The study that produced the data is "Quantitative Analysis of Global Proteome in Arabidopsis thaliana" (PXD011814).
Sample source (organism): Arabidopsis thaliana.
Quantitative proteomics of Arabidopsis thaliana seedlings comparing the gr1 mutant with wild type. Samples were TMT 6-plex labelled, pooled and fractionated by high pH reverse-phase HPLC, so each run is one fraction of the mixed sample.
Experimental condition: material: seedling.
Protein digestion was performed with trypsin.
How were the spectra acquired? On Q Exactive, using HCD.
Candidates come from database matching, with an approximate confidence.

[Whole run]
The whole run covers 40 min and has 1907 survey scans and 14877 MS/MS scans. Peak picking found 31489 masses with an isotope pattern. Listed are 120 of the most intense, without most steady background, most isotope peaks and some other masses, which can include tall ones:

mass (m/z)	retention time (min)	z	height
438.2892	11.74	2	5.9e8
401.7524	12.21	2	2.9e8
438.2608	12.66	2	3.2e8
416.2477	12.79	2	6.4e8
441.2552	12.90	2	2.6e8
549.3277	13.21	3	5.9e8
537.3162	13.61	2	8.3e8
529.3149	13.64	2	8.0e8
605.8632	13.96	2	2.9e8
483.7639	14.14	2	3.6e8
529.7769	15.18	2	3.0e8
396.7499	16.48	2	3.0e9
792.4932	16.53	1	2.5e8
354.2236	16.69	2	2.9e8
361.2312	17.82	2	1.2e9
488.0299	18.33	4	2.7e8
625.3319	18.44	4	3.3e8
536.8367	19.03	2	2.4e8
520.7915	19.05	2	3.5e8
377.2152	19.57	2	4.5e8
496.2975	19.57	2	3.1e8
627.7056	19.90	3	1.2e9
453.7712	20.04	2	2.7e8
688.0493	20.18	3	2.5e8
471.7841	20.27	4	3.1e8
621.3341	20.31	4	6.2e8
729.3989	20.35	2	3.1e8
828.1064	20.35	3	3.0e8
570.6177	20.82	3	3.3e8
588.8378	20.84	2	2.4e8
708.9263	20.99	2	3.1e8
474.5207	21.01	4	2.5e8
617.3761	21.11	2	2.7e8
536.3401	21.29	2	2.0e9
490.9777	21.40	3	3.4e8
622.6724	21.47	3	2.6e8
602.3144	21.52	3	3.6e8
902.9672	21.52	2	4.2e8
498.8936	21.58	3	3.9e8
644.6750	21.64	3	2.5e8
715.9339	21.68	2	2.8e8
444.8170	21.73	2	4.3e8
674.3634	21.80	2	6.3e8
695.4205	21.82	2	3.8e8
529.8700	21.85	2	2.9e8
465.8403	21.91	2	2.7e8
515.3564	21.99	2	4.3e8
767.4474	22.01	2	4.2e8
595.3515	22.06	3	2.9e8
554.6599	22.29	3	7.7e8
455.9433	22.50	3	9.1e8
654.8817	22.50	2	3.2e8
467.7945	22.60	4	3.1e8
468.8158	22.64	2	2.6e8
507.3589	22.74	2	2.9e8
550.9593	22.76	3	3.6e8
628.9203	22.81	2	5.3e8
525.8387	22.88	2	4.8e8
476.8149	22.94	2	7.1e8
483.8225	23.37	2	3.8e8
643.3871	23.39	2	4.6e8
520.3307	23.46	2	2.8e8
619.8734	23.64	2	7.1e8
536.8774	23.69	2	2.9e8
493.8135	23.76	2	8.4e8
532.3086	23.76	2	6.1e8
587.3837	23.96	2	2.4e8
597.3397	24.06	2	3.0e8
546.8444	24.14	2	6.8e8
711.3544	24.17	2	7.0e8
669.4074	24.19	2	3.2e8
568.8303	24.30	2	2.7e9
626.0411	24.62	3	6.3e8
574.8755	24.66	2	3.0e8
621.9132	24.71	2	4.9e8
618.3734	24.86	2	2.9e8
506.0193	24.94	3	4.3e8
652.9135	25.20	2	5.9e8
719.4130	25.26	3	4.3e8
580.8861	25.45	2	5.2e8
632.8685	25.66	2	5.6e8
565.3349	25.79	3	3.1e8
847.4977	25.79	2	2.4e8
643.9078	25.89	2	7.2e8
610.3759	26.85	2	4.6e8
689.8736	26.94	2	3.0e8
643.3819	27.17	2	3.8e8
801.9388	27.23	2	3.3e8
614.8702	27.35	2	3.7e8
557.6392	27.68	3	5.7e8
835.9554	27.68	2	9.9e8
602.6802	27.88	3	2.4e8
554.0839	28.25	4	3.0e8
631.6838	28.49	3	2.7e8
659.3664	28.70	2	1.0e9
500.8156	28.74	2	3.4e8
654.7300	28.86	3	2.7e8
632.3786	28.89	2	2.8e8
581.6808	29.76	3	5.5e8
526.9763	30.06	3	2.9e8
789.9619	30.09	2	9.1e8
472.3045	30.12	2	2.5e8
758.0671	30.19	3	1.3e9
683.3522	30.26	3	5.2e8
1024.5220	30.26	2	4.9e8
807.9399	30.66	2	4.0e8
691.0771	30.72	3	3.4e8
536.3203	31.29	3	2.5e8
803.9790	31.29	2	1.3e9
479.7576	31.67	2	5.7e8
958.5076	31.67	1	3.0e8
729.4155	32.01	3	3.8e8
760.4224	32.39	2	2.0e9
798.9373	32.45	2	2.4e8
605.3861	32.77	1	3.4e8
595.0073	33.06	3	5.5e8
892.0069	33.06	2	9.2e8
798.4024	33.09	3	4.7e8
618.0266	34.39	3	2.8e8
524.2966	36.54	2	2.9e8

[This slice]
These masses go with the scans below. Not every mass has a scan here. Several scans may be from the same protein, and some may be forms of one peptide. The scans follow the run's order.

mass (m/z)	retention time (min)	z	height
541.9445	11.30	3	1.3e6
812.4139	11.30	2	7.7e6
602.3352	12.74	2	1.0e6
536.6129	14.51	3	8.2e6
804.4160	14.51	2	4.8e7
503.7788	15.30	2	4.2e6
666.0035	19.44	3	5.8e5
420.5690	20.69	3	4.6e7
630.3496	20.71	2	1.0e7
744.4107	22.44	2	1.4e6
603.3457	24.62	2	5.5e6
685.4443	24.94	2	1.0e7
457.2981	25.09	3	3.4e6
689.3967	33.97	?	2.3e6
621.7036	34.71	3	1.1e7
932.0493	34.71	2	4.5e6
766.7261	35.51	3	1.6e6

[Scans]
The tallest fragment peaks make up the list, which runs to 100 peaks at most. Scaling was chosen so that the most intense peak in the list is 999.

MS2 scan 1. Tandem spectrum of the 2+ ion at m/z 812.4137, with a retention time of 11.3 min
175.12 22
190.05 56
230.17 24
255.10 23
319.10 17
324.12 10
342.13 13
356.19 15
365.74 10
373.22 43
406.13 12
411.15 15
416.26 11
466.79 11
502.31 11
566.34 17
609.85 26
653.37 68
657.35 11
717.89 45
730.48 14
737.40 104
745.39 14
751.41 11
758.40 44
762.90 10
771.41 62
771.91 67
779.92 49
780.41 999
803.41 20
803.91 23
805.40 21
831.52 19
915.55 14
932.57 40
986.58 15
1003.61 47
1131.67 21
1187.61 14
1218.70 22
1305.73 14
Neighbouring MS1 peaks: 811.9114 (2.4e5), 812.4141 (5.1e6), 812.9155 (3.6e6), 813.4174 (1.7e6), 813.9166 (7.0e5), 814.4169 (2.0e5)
What it could be: {"(ac)-M(ox)ESSQATTK(tmt)PTR": "confident"}
Protein: Probable histone H2A.5 (At5g27670, Q94F49)
Fragment assignments: y1+ (175.12), b1+ (190.05), cleaved tag (230.17), b2-CH4SO+ (255.10), b2+ (319.10), b3-CH4SO+ (342.13), y3-NH3+ (356.19), y3+ (373.22), b3+ (406.13), y6++ (466.79), y7++ (502.31), y8++ (566.34), y9++ (609.85), y10++ (653.37), y11++ (717.89), y4+ (730.48), precursor-CH4SO++ (780.41), precursor-H2O++ (803.41), precursor-NH3++ (803.91), y5+ (831.52), y6-NH3+ (915.55), y6+ (932.57), y7-NH3+ (986.58), y7+ (1003.61), y8+ (1131.67), b9-CH4SO+ (1187.61), y9+ (1218.70), y10+ (1305.73)

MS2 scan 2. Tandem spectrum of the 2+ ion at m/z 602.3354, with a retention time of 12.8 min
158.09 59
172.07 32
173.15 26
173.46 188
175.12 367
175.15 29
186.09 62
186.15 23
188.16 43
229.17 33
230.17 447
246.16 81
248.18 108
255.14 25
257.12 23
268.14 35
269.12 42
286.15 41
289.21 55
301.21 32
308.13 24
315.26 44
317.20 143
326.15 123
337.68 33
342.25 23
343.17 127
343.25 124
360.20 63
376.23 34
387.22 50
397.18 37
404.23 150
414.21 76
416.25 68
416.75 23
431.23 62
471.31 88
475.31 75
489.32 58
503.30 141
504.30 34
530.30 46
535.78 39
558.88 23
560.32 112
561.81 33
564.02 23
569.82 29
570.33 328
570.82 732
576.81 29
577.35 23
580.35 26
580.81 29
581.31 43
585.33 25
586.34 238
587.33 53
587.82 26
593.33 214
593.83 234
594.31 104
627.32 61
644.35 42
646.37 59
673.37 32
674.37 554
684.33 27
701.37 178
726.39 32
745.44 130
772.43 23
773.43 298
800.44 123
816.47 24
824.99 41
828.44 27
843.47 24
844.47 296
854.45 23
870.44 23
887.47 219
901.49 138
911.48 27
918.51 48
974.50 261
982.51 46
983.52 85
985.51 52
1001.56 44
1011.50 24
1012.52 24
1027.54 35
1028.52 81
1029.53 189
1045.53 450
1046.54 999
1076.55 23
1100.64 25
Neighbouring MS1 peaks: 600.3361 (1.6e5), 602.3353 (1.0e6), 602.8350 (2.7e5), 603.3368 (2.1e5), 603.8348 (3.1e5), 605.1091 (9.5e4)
What it could be: {"(tmt)-SSVGNVAGQR": "confident"}
Protein: Importin subunit alpha-9 (IMPA9, F4KF65)
Fragment assignments: y1-NH3+ (158.09), y1+ (175.12), cleaved tag (230.17), y2-NH3+ (286.15), a1+ (289.21), b1+ (317.20), y3-NH3+ (343.17), y3+ (360.20), b2+ (404.23), y4-NH3+ (414.21), y4+ (431.23), a3+ (475.31), b3+ (503.30), y5+ (530.30), b4+ (560.32), precursor-H2O++ (593.33), precursor-H2O++ isotope (593.83), y6-NH3+ (627.32), y6+ (644.35), a5+ (646.37), b5+ (674.37), y7+ (701.37), a6+ (745.44), b6+ (773.43), y8+ (800.44), a7+ (816.47), b7+ (844.47), y9-NH3+ (870.44), y9+ (887.47), b8+ (901.49), b9-NH3+ (1012.52)

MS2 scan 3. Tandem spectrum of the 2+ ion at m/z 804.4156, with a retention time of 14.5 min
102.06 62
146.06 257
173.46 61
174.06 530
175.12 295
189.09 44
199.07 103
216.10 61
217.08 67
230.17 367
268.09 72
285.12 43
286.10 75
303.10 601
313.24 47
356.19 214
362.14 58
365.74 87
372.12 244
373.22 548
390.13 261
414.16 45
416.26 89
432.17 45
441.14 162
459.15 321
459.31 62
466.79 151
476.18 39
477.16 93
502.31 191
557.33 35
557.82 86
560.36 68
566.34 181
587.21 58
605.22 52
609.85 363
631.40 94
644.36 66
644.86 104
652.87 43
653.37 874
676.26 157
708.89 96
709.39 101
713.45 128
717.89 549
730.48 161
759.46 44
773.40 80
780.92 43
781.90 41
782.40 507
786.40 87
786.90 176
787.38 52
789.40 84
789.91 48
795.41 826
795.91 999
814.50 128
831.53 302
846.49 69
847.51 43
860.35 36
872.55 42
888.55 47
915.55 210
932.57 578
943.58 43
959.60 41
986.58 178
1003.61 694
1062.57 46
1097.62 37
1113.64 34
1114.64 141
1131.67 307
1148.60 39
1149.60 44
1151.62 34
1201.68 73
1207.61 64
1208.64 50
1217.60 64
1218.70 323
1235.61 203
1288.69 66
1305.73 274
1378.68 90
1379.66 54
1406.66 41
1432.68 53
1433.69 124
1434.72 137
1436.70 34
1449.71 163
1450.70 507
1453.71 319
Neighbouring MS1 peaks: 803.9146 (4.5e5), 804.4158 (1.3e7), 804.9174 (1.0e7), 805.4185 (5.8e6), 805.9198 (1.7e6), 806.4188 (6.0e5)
Compared with scan 1, the neutral mass is about 16.00 Da lighter. The peaks in common include that scan's y7++, y8+, y8++, y9+, y9++, y10+, y10++ and y11++. Moved by the same mass: that scan's b1+ to 174.06, b2+ to 303.10, b3+ to 390.13.
What it could be: {"(ac)-MESSQATTK(tmt)PTR": "confident"}
Protein: Probable histone H2A.5 (At5g27670, Q94F49)
Fragment assignments: Imm-E (102.06), a1+ (146.06), b1+ (174.06), y1+ (175.12), internal-ES-CO (189.09), internal-ES-H2O (199.07), internal-SQ (216.10), internal-ES (217.08), cleaved tag (230.17), b2+ (303.10), y3-NH3+ (356.19), a3+ (362.14), b3-H2O+ (372.12), y3+ (373.22), b3+ (390.13), internal-ESSQ (432.17), b4-H2O+ (459.15), internal-TK(tmt) (459.31), y6++ (466.79), b4+ (477.16), y7++ (502.31), y8-H2O++ (557.33), y8-NH3++ (557.82), internal-TTK(tmt) (560.36), y8++ (566.34), b5-H2O+ (587.21), b5+ (605.22), y9++ (609.85), internal-ATTK(tmt) (631.40), y10-H2O++ (644.36), y10-NH3++ (644.86), y10++ (653.37), b6+ (676.26), y11-H2O++ (708.89), y11-H2O++ isotope (709.39), y4-NH3+ (713.45), y11++ (717.89), y4+ (730.48), precursor-H2O++ (795.41), precursor-NH3++ (795.91), y5-NH3+ (814.50), y5+ (831.53), b8-H2O+ (860.35), y6-NH3+ (915.55), y6+ (932.57), y7-NH3+ (986.58), y7+ (1003.61), y8-NH3+ (1114.64), y8+ (1131.67), y9-NH3+ (1201.68), a9+ (1207.61), b9-H2O+ (1217.60), y9+ (1218.70), b9+ (1235.61), y10-NH3+ (1288.69), y10+ (1305.73)

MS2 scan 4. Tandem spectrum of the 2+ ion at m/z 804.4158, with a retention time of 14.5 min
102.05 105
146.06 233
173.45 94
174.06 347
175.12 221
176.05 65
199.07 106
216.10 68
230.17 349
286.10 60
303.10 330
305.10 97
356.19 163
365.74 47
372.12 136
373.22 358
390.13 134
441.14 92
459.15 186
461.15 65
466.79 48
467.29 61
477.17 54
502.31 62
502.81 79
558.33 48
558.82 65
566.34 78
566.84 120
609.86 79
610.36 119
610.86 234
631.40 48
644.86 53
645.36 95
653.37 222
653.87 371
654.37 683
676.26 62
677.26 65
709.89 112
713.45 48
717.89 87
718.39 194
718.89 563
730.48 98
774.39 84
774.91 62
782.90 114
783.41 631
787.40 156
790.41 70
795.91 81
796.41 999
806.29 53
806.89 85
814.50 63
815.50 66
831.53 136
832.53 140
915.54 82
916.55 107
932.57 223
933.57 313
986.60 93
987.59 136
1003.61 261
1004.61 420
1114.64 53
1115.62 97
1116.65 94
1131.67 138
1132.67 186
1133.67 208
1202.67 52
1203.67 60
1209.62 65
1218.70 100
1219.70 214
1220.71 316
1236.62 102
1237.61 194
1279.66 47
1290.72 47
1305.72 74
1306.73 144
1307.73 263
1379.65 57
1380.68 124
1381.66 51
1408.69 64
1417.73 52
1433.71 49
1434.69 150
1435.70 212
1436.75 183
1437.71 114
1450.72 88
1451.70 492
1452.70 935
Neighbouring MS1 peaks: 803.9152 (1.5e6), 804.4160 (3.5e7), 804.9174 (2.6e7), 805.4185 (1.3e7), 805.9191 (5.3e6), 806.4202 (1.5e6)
The same precursor as scan 3 and at about the same time. Recurring here: scan 3's y7++, y8+, y8++, y9+, y9++, y10+, y10++ and y11++.
What it could be: {"(ac)-MESSQATTK(tmt)PTR": "confident"}
Protein: Probable histone H2A.5 (At5g27670, Q94F49)
Fragment assignments: Imm-E (102.05), a1+ (146.06), b1+ (174.06), y1+ (175.12), cleaved tag (230.17), b2+ (303.10), y3-NH3+ (356.19), b3-H2O+ (372.12), y3+ (373.22), b3+ (390.13), b4-H2O+ (459.15), y6++ (466.79), b4+ (477.17), y7++ (502.31), y8++ (566.34), y9++ (609.86), internal-ATTK(tmt) (631.40), y10-NH3++ (644.86), y10++ (653.37), b6+ (676.26), y4-NH3+ (713.45), y11++ (717.89), y4+ (730.48), precursor-NH3++ (795.91), y5-NH3+ (814.50), y5-NH3+ isotope (815.50), y5+ (831.53), y5+ isotope (832.53), y6-NH3+ (915.54), y6+ (932.57), y7+ (1003.61), y8-NH3+ (1114.64), y8+ (1131.67), y8+ isotope (1132.67), y8+ 2nd isotope (1133.67), y9+ (1218.70), y10+ (1305.72), b11+ (1433.71)

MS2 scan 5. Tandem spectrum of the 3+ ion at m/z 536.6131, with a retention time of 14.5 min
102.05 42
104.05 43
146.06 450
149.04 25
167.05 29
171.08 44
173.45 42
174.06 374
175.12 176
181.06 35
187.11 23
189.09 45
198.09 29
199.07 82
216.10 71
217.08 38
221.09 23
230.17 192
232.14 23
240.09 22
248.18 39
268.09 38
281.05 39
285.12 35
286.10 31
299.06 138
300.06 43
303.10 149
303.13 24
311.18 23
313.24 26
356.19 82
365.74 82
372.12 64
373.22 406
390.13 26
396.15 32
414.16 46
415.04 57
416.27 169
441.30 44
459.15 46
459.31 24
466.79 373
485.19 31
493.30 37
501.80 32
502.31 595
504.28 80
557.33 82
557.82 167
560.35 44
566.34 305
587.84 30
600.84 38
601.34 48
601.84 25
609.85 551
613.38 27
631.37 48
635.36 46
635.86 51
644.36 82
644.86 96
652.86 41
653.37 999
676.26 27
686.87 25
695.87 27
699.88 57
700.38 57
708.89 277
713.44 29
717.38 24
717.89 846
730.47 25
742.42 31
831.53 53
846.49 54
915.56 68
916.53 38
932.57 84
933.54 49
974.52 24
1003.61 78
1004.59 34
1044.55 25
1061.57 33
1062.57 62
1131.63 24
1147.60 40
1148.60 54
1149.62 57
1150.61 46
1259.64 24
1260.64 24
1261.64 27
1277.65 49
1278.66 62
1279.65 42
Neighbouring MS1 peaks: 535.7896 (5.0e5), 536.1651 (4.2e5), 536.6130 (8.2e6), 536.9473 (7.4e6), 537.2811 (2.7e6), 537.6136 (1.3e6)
The same neutral mass as scan 4, in a different charge state and at about the same time. The peaks in common include that scan's y6+, y6++, y7+, y7++, y8++, y9++, y10++ and y11++.
What it could be: {"(ac)-MESSQATTK(tmt)PTR": "confident"}
Protein: Probable histone H2A.5 (At5g27670, Q94F49)
Fragment assignments: Imm-E (102.05), Imm-M (104.05), a1+ (146.06), b1+ (174.06), y1+ (175.12), y3++ (187.11), internal-ES-CO (189.09), internal-SQ-H2O (198.09), internal-ES-H2O (199.07), internal-SQ (216.10), internal-ES (217.08), cleaved tag (230.17), internal-SSQ-H2O (285.12), b2+ (303.10), internal-SSQ (303.13), y3-NH3+ (356.19), y4++ (365.74), b3-H2O+ (372.12), y3+ (373.22), b3+ (390.13), y5++ (416.27), internal-TK(tmt)-H2O (441.30), b4-H2O+ (459.15), internal-TK(tmt) (459.31), y6++ (466.79), y7-H2O++ (493.30), y7++ (502.31), y8-H2O++ (557.33), y8-NH3++ (557.82), y8++ (566.34), y9-H2O++ (600.84), y9-NH3++ (601.34), y9++ (609.85), y10-H2O++ (644.36), y10-NH3++ (644.86), y10++ (653.37), b6+ (676.26), y11-H2O++ (708.89), y4-NH3+ (713.44), y11++ (717.89), y4+ (730.47), y5+ (831.53), y6+ (932.57), y7+ (1003.61)

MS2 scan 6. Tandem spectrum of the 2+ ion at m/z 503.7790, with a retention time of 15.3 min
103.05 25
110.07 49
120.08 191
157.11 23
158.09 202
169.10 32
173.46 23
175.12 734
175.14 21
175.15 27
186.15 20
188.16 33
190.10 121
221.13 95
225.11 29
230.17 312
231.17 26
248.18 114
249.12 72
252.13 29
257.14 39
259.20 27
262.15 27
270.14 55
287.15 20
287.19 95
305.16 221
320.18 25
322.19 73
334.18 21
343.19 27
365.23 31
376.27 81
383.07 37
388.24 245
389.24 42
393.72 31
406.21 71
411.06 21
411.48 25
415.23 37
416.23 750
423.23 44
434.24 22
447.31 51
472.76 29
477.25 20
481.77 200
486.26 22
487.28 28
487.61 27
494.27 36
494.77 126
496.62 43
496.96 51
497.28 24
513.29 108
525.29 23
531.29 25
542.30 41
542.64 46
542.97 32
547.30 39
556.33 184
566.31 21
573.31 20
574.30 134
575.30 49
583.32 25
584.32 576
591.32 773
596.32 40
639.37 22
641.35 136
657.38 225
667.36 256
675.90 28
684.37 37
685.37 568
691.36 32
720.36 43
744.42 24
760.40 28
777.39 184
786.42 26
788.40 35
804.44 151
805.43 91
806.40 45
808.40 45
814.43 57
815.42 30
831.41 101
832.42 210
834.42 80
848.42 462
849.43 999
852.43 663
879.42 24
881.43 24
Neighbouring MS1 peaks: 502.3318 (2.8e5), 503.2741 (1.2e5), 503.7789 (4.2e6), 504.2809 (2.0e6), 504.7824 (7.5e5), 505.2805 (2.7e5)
What it could be: {"(tmt)-GEPATFR": "confident"}
Protein: MD-2-related lipid recognition domain-containing protein / ML domain-containing protein (At3g11780, F4J7G5)
Fragment assignments: Imm-F (120.08), y1-H2O+ (157.11), y1-NH3+ (158.09), internal-PA (169.10), y1+ (175.12), internal-TF-CO (221.13), cleaved tag (230.17), internal-TF (249.12), internal-PAT-H2O (252.13), a1+ (259.20), internal-PAT (270.14), b1+ (287.19), y2-NH3+ (305.16), y2+ (322.19), a2+ (388.24), y3-NH3+ (406.21), b2+ (416.23), y3+ (423.23), y4+ (494.27), precursor-H2O++ (494.77), b3+ (513.29), a4+ (556.33), b4-H2O+ (566.31), y5-H2O+ (573.31), y5-NH3+ (574.30), b4+ (584.32), y5+ (591.32), a5+ (657.38), b5-H2O+ (667.36), b5+ (685.37), y6+ (720.36), b6-H2O+ (814.43)

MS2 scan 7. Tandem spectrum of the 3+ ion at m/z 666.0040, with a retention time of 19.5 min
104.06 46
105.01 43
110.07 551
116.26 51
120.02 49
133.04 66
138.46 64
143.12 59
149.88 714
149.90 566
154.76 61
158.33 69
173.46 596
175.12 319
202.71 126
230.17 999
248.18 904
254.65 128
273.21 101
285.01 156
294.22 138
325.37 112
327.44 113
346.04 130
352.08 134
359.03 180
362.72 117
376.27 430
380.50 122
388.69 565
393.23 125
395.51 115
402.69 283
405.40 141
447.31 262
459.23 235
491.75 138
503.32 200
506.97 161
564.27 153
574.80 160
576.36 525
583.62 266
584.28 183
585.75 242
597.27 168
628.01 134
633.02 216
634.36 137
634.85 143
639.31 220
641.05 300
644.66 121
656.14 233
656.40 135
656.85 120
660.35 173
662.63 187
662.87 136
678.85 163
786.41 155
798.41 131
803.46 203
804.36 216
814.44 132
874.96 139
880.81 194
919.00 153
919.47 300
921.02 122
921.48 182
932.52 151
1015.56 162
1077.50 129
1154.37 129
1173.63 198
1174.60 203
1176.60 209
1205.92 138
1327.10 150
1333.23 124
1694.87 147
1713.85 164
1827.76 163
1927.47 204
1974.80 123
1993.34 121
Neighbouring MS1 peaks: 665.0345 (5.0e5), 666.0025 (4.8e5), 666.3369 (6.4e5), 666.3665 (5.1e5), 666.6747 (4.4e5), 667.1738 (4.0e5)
What it could be: {"(tmt)-YNC(cam)HLM(ox)ENIEAK(tmt)": "confident"}
Protein: Isopentenyl-diphosphate Delta-isomerase II, chloroplastic (IPP2, Q42553)
Fragment assignments: Imm-H (110.07), Imm-C(cam) (133.04), cleaved tag (230.17), y1+ (376.27), b1+ (393.23), b4++ (402.69), y2+ (447.31), b5++ (459.23), y3+ (576.36), b7++ (597.27), a3+ (639.31), b4+ (804.36), y6+ (932.52), y7-CH4SO+ (1015.56)

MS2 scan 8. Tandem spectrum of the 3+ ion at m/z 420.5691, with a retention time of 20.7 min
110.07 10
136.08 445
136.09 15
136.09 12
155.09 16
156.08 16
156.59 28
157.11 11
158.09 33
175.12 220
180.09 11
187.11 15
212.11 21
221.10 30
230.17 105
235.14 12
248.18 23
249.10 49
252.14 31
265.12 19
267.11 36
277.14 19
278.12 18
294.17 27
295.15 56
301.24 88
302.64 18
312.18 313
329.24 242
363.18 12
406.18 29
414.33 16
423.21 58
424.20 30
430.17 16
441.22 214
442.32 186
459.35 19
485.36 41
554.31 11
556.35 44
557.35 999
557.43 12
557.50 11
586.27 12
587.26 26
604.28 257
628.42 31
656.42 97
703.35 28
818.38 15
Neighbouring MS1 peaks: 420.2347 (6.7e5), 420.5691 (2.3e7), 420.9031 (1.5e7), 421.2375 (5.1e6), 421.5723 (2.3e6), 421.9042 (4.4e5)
What it could be: {"(tmt)-VLDVYEHR": "confident"}
Protein: Glutathione S-transferase F6 (GSTF6, P42760) (or a close relative)
Fragment assignments: Imm-H (110.07), Imm-Y (136.08), y2++ (156.59), y1-H2O+ (157.11), y1-NH3+ (158.09), y1+ (175.12), y3-H2O++ (212.11), cleaved tag (230.17), internal-EH-H2O (249.10), internal-EH (267.11), y2-H2O+ (294.17), y2-NH3+ (295.15), a1+ (301.24), y4++ (302.64), y2+ (312.18), b1+ (329.24), a2+ (414.33), y3-H2O+ (423.21), y3-NH3+ (424.20), internal-YEH (430.17), y3+ (441.22), b2+ (442.32), b3+ (557.35), y4-H2O+ (586.27), y4-NH3+ (587.26), y4+ (604.28), a4+ (628.42), b4+ (656.42), y5+ (703.35), y6+ (818.38)

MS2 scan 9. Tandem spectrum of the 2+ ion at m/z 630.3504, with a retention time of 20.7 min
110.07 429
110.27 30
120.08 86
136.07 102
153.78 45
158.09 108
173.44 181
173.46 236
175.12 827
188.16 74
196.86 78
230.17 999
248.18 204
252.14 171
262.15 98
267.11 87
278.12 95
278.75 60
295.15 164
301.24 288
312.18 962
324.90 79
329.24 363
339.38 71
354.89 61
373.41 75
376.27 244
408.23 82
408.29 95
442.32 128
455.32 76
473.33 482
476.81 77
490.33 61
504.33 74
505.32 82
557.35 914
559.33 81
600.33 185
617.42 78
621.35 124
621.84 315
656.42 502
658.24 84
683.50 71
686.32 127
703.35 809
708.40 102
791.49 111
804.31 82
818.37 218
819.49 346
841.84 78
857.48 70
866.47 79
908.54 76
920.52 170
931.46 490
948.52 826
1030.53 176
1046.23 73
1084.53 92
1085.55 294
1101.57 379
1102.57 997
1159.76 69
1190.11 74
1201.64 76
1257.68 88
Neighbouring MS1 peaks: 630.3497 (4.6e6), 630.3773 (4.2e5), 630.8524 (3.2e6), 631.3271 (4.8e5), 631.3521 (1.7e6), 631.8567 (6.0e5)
The same neutral mass as scan 8, at another charge and at about the same time. Shared peaks include scan 8's b1+, b2+, b3+, b4+, y1+, y2+, y5+ and y6+.
What it could be: {"(tmt)-VLDVYEHR": "confident"}
Protein: Glutathione S-transferase F6 (GSTF6, P42760) (or a close relative)
Fragment assignments: Imm-H (110.07), Imm-Y (136.07), y1-NH3+ (158.09), y1+ (175.12), cleaved tag (230.17), internal-EH (267.11), y2-NH3+ (295.15), a1+ (301.24), y2+ (312.18), b1+ (329.24), b2+ (442.32), b3+ (557.35), precursor-H2O++ (621.35), precursor-NH3++ (621.84), b4+ (656.42), y5-NH3+ (686.32), y5+ (703.35), y6+ (818.37), a6+ (920.52), y7+ (931.46), b6+ (948.52)

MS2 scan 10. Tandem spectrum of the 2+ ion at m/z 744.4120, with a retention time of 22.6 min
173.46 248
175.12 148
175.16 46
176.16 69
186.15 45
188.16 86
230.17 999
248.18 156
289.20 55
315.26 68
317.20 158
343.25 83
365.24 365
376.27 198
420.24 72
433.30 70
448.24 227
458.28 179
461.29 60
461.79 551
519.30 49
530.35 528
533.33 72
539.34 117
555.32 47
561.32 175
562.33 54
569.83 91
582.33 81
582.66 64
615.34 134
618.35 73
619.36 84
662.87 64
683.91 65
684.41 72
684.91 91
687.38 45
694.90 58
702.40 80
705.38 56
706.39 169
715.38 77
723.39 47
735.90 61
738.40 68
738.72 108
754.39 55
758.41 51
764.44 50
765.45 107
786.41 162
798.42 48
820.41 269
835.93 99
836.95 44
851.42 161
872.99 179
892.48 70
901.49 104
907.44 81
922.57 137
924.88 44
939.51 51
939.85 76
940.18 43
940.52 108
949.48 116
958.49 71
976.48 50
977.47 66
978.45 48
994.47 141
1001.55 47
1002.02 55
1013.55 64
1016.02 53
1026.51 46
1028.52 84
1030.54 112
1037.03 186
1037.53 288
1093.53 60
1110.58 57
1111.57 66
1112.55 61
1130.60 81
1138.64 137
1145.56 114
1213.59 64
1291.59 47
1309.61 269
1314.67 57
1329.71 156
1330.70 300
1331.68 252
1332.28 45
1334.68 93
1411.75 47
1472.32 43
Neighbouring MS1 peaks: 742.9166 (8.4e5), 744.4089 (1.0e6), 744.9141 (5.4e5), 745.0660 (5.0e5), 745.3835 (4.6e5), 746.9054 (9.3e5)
What it could be: {"(tmt)-IDEGAAYYK(tmt)": "probable"}
Protein: Pentatricopeptide repeat-containing protein At3g49240, mitochondrial (EMB1796, Q9M3A8)
Fragment assignments: cleaved tag (230.17), a1+ (315.26), b1+ (343.25), y1+ (376.27), b2+ (458.28), y2+ (539.34), y3+ (702.40), b5+ (715.38), precursor-NH3++ (735.90), b6+ (786.41), y6+ (901.49), b7+ (949.48), y7+ (1030.54), b8+ (1112.55), y8+ (1145.56)

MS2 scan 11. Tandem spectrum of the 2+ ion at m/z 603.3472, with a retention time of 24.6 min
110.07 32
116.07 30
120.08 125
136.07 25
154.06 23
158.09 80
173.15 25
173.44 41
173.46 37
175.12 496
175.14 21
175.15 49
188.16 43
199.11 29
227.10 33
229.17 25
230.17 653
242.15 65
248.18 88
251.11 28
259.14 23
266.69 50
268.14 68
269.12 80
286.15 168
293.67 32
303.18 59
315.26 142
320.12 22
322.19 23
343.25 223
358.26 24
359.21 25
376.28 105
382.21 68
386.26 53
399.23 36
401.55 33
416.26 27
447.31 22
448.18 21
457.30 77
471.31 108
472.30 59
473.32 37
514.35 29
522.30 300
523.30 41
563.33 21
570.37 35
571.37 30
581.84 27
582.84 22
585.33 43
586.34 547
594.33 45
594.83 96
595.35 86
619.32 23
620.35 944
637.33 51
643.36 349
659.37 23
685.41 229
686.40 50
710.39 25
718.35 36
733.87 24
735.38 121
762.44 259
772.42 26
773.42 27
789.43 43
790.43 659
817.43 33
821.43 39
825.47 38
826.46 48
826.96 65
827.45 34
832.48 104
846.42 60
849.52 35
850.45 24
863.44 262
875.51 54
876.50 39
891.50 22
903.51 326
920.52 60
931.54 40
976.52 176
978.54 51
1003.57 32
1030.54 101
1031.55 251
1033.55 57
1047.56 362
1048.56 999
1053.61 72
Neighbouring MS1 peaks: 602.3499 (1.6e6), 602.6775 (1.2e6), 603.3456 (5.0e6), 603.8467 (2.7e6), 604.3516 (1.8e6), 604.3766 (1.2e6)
What it could be: {"(tmt)-LQDGFLQR": "confident"}
Protein: Haloacid dehalogenase-like hydrolase (HAD) superfamily protein (At3g10970, F4J511)
Fragment assignments: Imm-F (120.08), y1-NH3+ (158.09), y1+ (175.12), cleaved tag (230.17), internal-LQ (242.15), y2-NH3+ (286.15), y2+ (303.18), a1+ (315.26), internal-DGF (320.12), b1+ (343.25), y3-NH3+ (399.23), y3+ (416.26), internal-QDGF (448.18), b2+ (471.31), y4+ (563.33), b3+ (586.34), precursor-H2O++ (594.33), precursor-NH3++ (594.83), y5+ (620.35), b4+ (643.36), y6-NH3+ (718.35), y6+ (735.38), a5+ (762.44), b5-H2O+ (772.42), b5+ (790.43), y7-NH3+ (846.42), y7+ (863.44), b6+ (903.51)

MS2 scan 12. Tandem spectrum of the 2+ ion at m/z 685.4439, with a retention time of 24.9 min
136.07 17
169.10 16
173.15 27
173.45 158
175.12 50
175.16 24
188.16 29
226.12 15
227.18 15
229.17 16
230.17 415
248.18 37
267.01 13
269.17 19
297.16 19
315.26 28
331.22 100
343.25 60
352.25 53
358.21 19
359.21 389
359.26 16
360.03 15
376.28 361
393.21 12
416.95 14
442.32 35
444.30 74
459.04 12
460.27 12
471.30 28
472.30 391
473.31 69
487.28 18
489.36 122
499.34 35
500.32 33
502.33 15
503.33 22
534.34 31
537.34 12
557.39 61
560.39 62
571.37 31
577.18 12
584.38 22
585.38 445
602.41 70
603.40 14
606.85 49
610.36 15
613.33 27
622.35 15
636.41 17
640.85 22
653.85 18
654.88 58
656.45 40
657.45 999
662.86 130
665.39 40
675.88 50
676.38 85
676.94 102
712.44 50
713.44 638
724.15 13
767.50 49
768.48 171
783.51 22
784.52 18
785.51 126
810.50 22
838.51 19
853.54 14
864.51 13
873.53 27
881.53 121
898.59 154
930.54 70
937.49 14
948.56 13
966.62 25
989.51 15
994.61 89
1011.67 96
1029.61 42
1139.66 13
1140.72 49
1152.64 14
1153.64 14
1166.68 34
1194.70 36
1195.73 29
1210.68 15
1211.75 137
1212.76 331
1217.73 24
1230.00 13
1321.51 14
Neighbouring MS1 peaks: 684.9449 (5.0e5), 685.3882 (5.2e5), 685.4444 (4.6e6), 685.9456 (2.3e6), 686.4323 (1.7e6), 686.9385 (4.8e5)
What it could be: {"(tmt)-ELLQPAIK(tmt)": "confident"}
Protein: Starch synthase 3, chloroplastic/amyloplastic (SS3, F4IAG2)
Fragment assignments: internal-PA (169.10), internal-QP (226.12), internal-LL (227.18), cleaved tag (230.17), internal-QPA (297.16), a1+ (331.22), b1+ (359.21), y1+ (376.28), a2+ (444.30), b2+ (472.30), y2+ (489.36), a3+ (557.39), y3+ (560.39), b3+ (585.38), y4+ (657.45), b4+ (713.44), y5-NH3+ (768.48), y5+ (785.51), b5+ (810.50), a6+ (853.54), b6-NH3+ (864.51), b6+ (881.53), y6+ (898.59), a7+ (966.62), b7+ (994.61), y7+ (1011.67)

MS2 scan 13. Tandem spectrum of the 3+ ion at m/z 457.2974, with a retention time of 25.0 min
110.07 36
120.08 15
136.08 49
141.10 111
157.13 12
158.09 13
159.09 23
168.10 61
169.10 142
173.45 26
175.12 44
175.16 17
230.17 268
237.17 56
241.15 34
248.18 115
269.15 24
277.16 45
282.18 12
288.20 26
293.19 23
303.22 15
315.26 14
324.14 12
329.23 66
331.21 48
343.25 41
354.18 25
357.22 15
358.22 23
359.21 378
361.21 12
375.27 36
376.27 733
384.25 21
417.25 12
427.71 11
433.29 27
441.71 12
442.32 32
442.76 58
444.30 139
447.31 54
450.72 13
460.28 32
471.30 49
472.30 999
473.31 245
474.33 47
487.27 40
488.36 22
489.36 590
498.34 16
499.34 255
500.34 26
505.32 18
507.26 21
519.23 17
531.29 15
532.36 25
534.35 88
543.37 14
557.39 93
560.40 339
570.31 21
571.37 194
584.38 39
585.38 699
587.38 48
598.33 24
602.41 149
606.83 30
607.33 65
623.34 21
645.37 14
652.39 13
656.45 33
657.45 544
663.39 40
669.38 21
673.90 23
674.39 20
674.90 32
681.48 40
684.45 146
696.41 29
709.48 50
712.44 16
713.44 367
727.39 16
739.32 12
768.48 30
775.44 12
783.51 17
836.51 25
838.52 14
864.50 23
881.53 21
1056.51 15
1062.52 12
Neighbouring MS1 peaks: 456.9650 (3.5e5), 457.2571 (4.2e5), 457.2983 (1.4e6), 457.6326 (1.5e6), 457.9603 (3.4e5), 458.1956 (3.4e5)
The same neutral mass as scan 12, at another charge and at about the same time. Shared peaks include that scan's b2+, b3+, b4+, b6+, y1+, y2+, y3+ and y4+.
What it could be: {"(tmt)-ELLQPAIK(tmt)": "confident"}
Protein: Starch synthase 3, chloroplastic/amyloplastic (SS3, F4IAG2)
Fragment assignments: internal-PA-CO (141.10), internal-PA (169.10), cleaved tag (230.17), internal-PAI (282.18), y4++ (329.23), a1+ (331.21), b1+ (359.21), y1+ (376.27), a2+ (444.30), b2+ (472.30), y2+ (489.36), y3-NH3+ (543.37), a3+ (557.39), y3+ (560.40), b3+ (585.38), y4+ (657.45), b4-NH3+ (696.41), b4+ (713.44), y5-NH3+ (768.48), b6-NH3+ (864.50), b6+ (881.53)
Apparently also in the isolation window: (tmt)-LVGPLESAK(tmt), 3+, precursor 457.96. Ions: b2+ (442.32), y2+ (447.31), b3+ (499.34), y3+ (534.35), y4+ (663.39), b5+ (709.48), b6+ (838.52)

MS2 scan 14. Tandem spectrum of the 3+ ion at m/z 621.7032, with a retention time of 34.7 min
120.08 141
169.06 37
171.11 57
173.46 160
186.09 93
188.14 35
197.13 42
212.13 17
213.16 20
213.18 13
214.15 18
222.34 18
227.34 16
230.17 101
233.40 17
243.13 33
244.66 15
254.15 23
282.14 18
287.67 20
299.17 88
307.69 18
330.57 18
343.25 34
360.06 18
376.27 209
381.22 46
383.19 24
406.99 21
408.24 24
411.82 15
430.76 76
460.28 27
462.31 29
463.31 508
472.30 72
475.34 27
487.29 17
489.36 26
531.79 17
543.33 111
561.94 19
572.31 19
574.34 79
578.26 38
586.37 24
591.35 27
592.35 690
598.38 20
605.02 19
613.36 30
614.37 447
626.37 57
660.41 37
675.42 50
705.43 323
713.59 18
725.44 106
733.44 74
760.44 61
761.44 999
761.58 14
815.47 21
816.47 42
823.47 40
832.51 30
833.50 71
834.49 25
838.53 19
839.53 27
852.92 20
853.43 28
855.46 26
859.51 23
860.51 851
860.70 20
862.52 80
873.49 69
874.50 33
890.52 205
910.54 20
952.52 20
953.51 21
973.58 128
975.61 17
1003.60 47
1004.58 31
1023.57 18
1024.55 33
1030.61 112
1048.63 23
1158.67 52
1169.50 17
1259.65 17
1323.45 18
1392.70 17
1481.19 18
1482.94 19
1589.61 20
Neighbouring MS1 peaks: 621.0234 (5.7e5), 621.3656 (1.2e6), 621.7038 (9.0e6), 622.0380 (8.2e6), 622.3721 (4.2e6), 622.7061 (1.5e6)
What it could be: {"(tmt)-IEAAFVLGQLESK(tmt)": "confident"}
Protein: Uncharacterized protein (AXX17_At3g56830, A0A178VJL9)
Fragment assignments: Imm-F (120.08), internal-LG (171.11), internal-GQ (186.09), internal-VL (213.16), cleaved tag (230.17), internal-LE (243.13), y3-H2O++ (287.67), internal-LGQ (299.17), b1+ (343.25), y1+ (376.27), y5-H2O++ (408.24), y2+ (463.31), b2+ (472.30), b3+ (543.33), y3-H2O+ (574.34), a4+ (586.37), y3+ (592.35), b4+ (614.37), y4+ (705.43), a5+ (733.44), b5+ (761.44), y5-H2O+ (815.47), y5-NH3+ (816.47), a6+ (832.51), b6+ (860.51), y6-NH3+ (873.49), y6+ (890.52), b7+ (973.58), y7+ (1003.60), b8+ (1030.61), b9+ (1158.67)
Apparently also in the isolation window: (tmt)-VAPEVIAEYTVTALR, 3+, precursor 621.02. Ions: y4+ (460.28), b4+ (626.37), y6+ (660.41), b5+ (725.44), y7+ (823.47)

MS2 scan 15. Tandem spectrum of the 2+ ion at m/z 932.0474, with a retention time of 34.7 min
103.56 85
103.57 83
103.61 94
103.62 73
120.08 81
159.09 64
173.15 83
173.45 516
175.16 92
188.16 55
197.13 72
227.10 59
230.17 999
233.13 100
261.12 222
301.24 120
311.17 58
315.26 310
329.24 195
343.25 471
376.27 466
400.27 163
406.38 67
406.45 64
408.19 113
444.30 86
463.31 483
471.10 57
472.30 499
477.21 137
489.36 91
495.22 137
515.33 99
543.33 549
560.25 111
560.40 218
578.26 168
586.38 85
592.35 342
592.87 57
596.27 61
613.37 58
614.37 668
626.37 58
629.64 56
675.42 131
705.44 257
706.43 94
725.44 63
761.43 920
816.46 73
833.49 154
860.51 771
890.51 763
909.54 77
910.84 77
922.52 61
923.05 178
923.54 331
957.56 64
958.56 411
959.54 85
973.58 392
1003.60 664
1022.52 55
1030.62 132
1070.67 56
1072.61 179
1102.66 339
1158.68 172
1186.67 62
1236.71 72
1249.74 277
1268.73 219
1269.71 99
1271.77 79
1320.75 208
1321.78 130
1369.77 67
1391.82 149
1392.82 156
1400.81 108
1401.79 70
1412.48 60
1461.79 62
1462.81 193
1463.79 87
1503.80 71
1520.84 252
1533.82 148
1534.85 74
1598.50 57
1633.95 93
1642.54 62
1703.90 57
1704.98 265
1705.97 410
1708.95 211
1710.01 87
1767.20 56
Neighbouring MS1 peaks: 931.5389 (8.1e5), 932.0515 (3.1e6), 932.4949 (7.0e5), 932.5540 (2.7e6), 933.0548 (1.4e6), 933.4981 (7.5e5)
Same neutral mass as scan 14, in a different charge state and at about the same time. Shared peaks include scan 14's b8+, b9+, y1+, y2+, y3+, y4+, y6+ and y7+.
What it could be: {"(tmt)-IEAAFVLGQLESK(tmt)": "probable"}
Protein: Uncharacterized protein (AXX17_At3g56830, A0A178VJL9)
Fragment assignments: Imm-F (120.08), cleaved tag (230.17), a1+ (315.26), b1+ (343.25), y1+ (376.27), a2+ (444.30), y2+ (463.31), b2+ (472.30), a3+ (515.33), b3+ (543.33), a4+ (586.38), y3+ (592.35), b4+ (614.37), y4+ (705.44), b5+ (761.43), y5-NH3+ (816.46), y5+ (833.49), b6+ (860.51), y6+ (890.51), precursor-H2O++ (923.05), precursor-NH3++ (923.54), b7+ (973.58), y7+ (1003.60), b8+ (1030.62), y8+ (1102.66), b9+ (1158.68), y9+ (1249.74), b10+ (1271.77), y11+ (1391.82), y11+ isotope (1392.82), b11+ (1400.81), y12-NH3+ (1503.80), y12+ (1520.84)
Apparently also in the isolation window: (tmt)-VAPEVIAEYTVTALR, 2+, precursor 931.03. Ions: b2+ (400.27), b4+ (626.37), b5+ (725.44), b11+ (1401.79), y13+ (1461.79)

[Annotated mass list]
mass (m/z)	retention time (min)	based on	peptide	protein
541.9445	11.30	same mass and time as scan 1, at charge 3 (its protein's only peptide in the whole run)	(ac)-M(ox)ESSQATTK(tmt)PTR	At5g27670 (rests on one peptide)
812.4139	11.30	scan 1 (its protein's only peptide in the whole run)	(ac)-M(ox)ESSQATTK(tmt)PTR	At5g27670 (rests on one peptide)
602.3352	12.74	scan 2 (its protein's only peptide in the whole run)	(tmt)-SSVGNVAGQR	IMPA9 (rests on one peptide)
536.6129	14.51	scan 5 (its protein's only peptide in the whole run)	(ac)-MESSQATTK(tmt)PTR	At5g27670 (rests on one peptide)
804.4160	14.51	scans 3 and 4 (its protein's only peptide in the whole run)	(ac)-MESSQATTK(tmt)PTR	At5g27670 (rests on one peptide)
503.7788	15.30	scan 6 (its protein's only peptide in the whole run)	(tmt)-GEPATFR	MD-2-related lipid recognition domain-containing protein / ML domain-containing protein (F4J7G5) (rests on one peptide)
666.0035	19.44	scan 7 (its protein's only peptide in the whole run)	(tmt)-YNC(cam)HLM(ox)ENIEAK(tmt)	IPP2 (rests on one peptide)
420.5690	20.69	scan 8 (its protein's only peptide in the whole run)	(tmt)-VLDVYEHR	GSTF6 (or a close relative) (rests on one peptide)
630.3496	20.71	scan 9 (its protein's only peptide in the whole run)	(tmt)-VLDVYEHR	GSTF6 (or a close relative) (rests on one peptide)
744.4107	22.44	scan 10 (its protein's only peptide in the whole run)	(tmt)-IDEGAAYYK(tmt)	EMB1796 (rests on one peptide)
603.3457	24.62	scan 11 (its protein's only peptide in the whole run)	(tmt)-LQDGFLQR	Haloacid dehalogenase-like hydrolase (HAD) superfamily protein (F4J511) (rests on one peptide)
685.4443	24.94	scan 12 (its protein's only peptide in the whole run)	(tmt)-ELLQPAIK(tmt)	SS3 (rests on one peptide)
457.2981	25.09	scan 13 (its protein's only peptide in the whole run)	(tmt)-ELLQPAIK(tmt)	SS3 (rests on one peptide)
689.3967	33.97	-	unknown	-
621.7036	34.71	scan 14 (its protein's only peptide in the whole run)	(tmt)-IEAAFVLGQLESK(tmt)	Uncharacterized protein (A0A178VJL9) (rests on one peptide)
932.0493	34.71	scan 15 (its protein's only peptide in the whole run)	(tmt)-IEAAFVLGQLESK(tmt)	Uncharacterized protein (A0A178VJL9) (rests on one peptide)
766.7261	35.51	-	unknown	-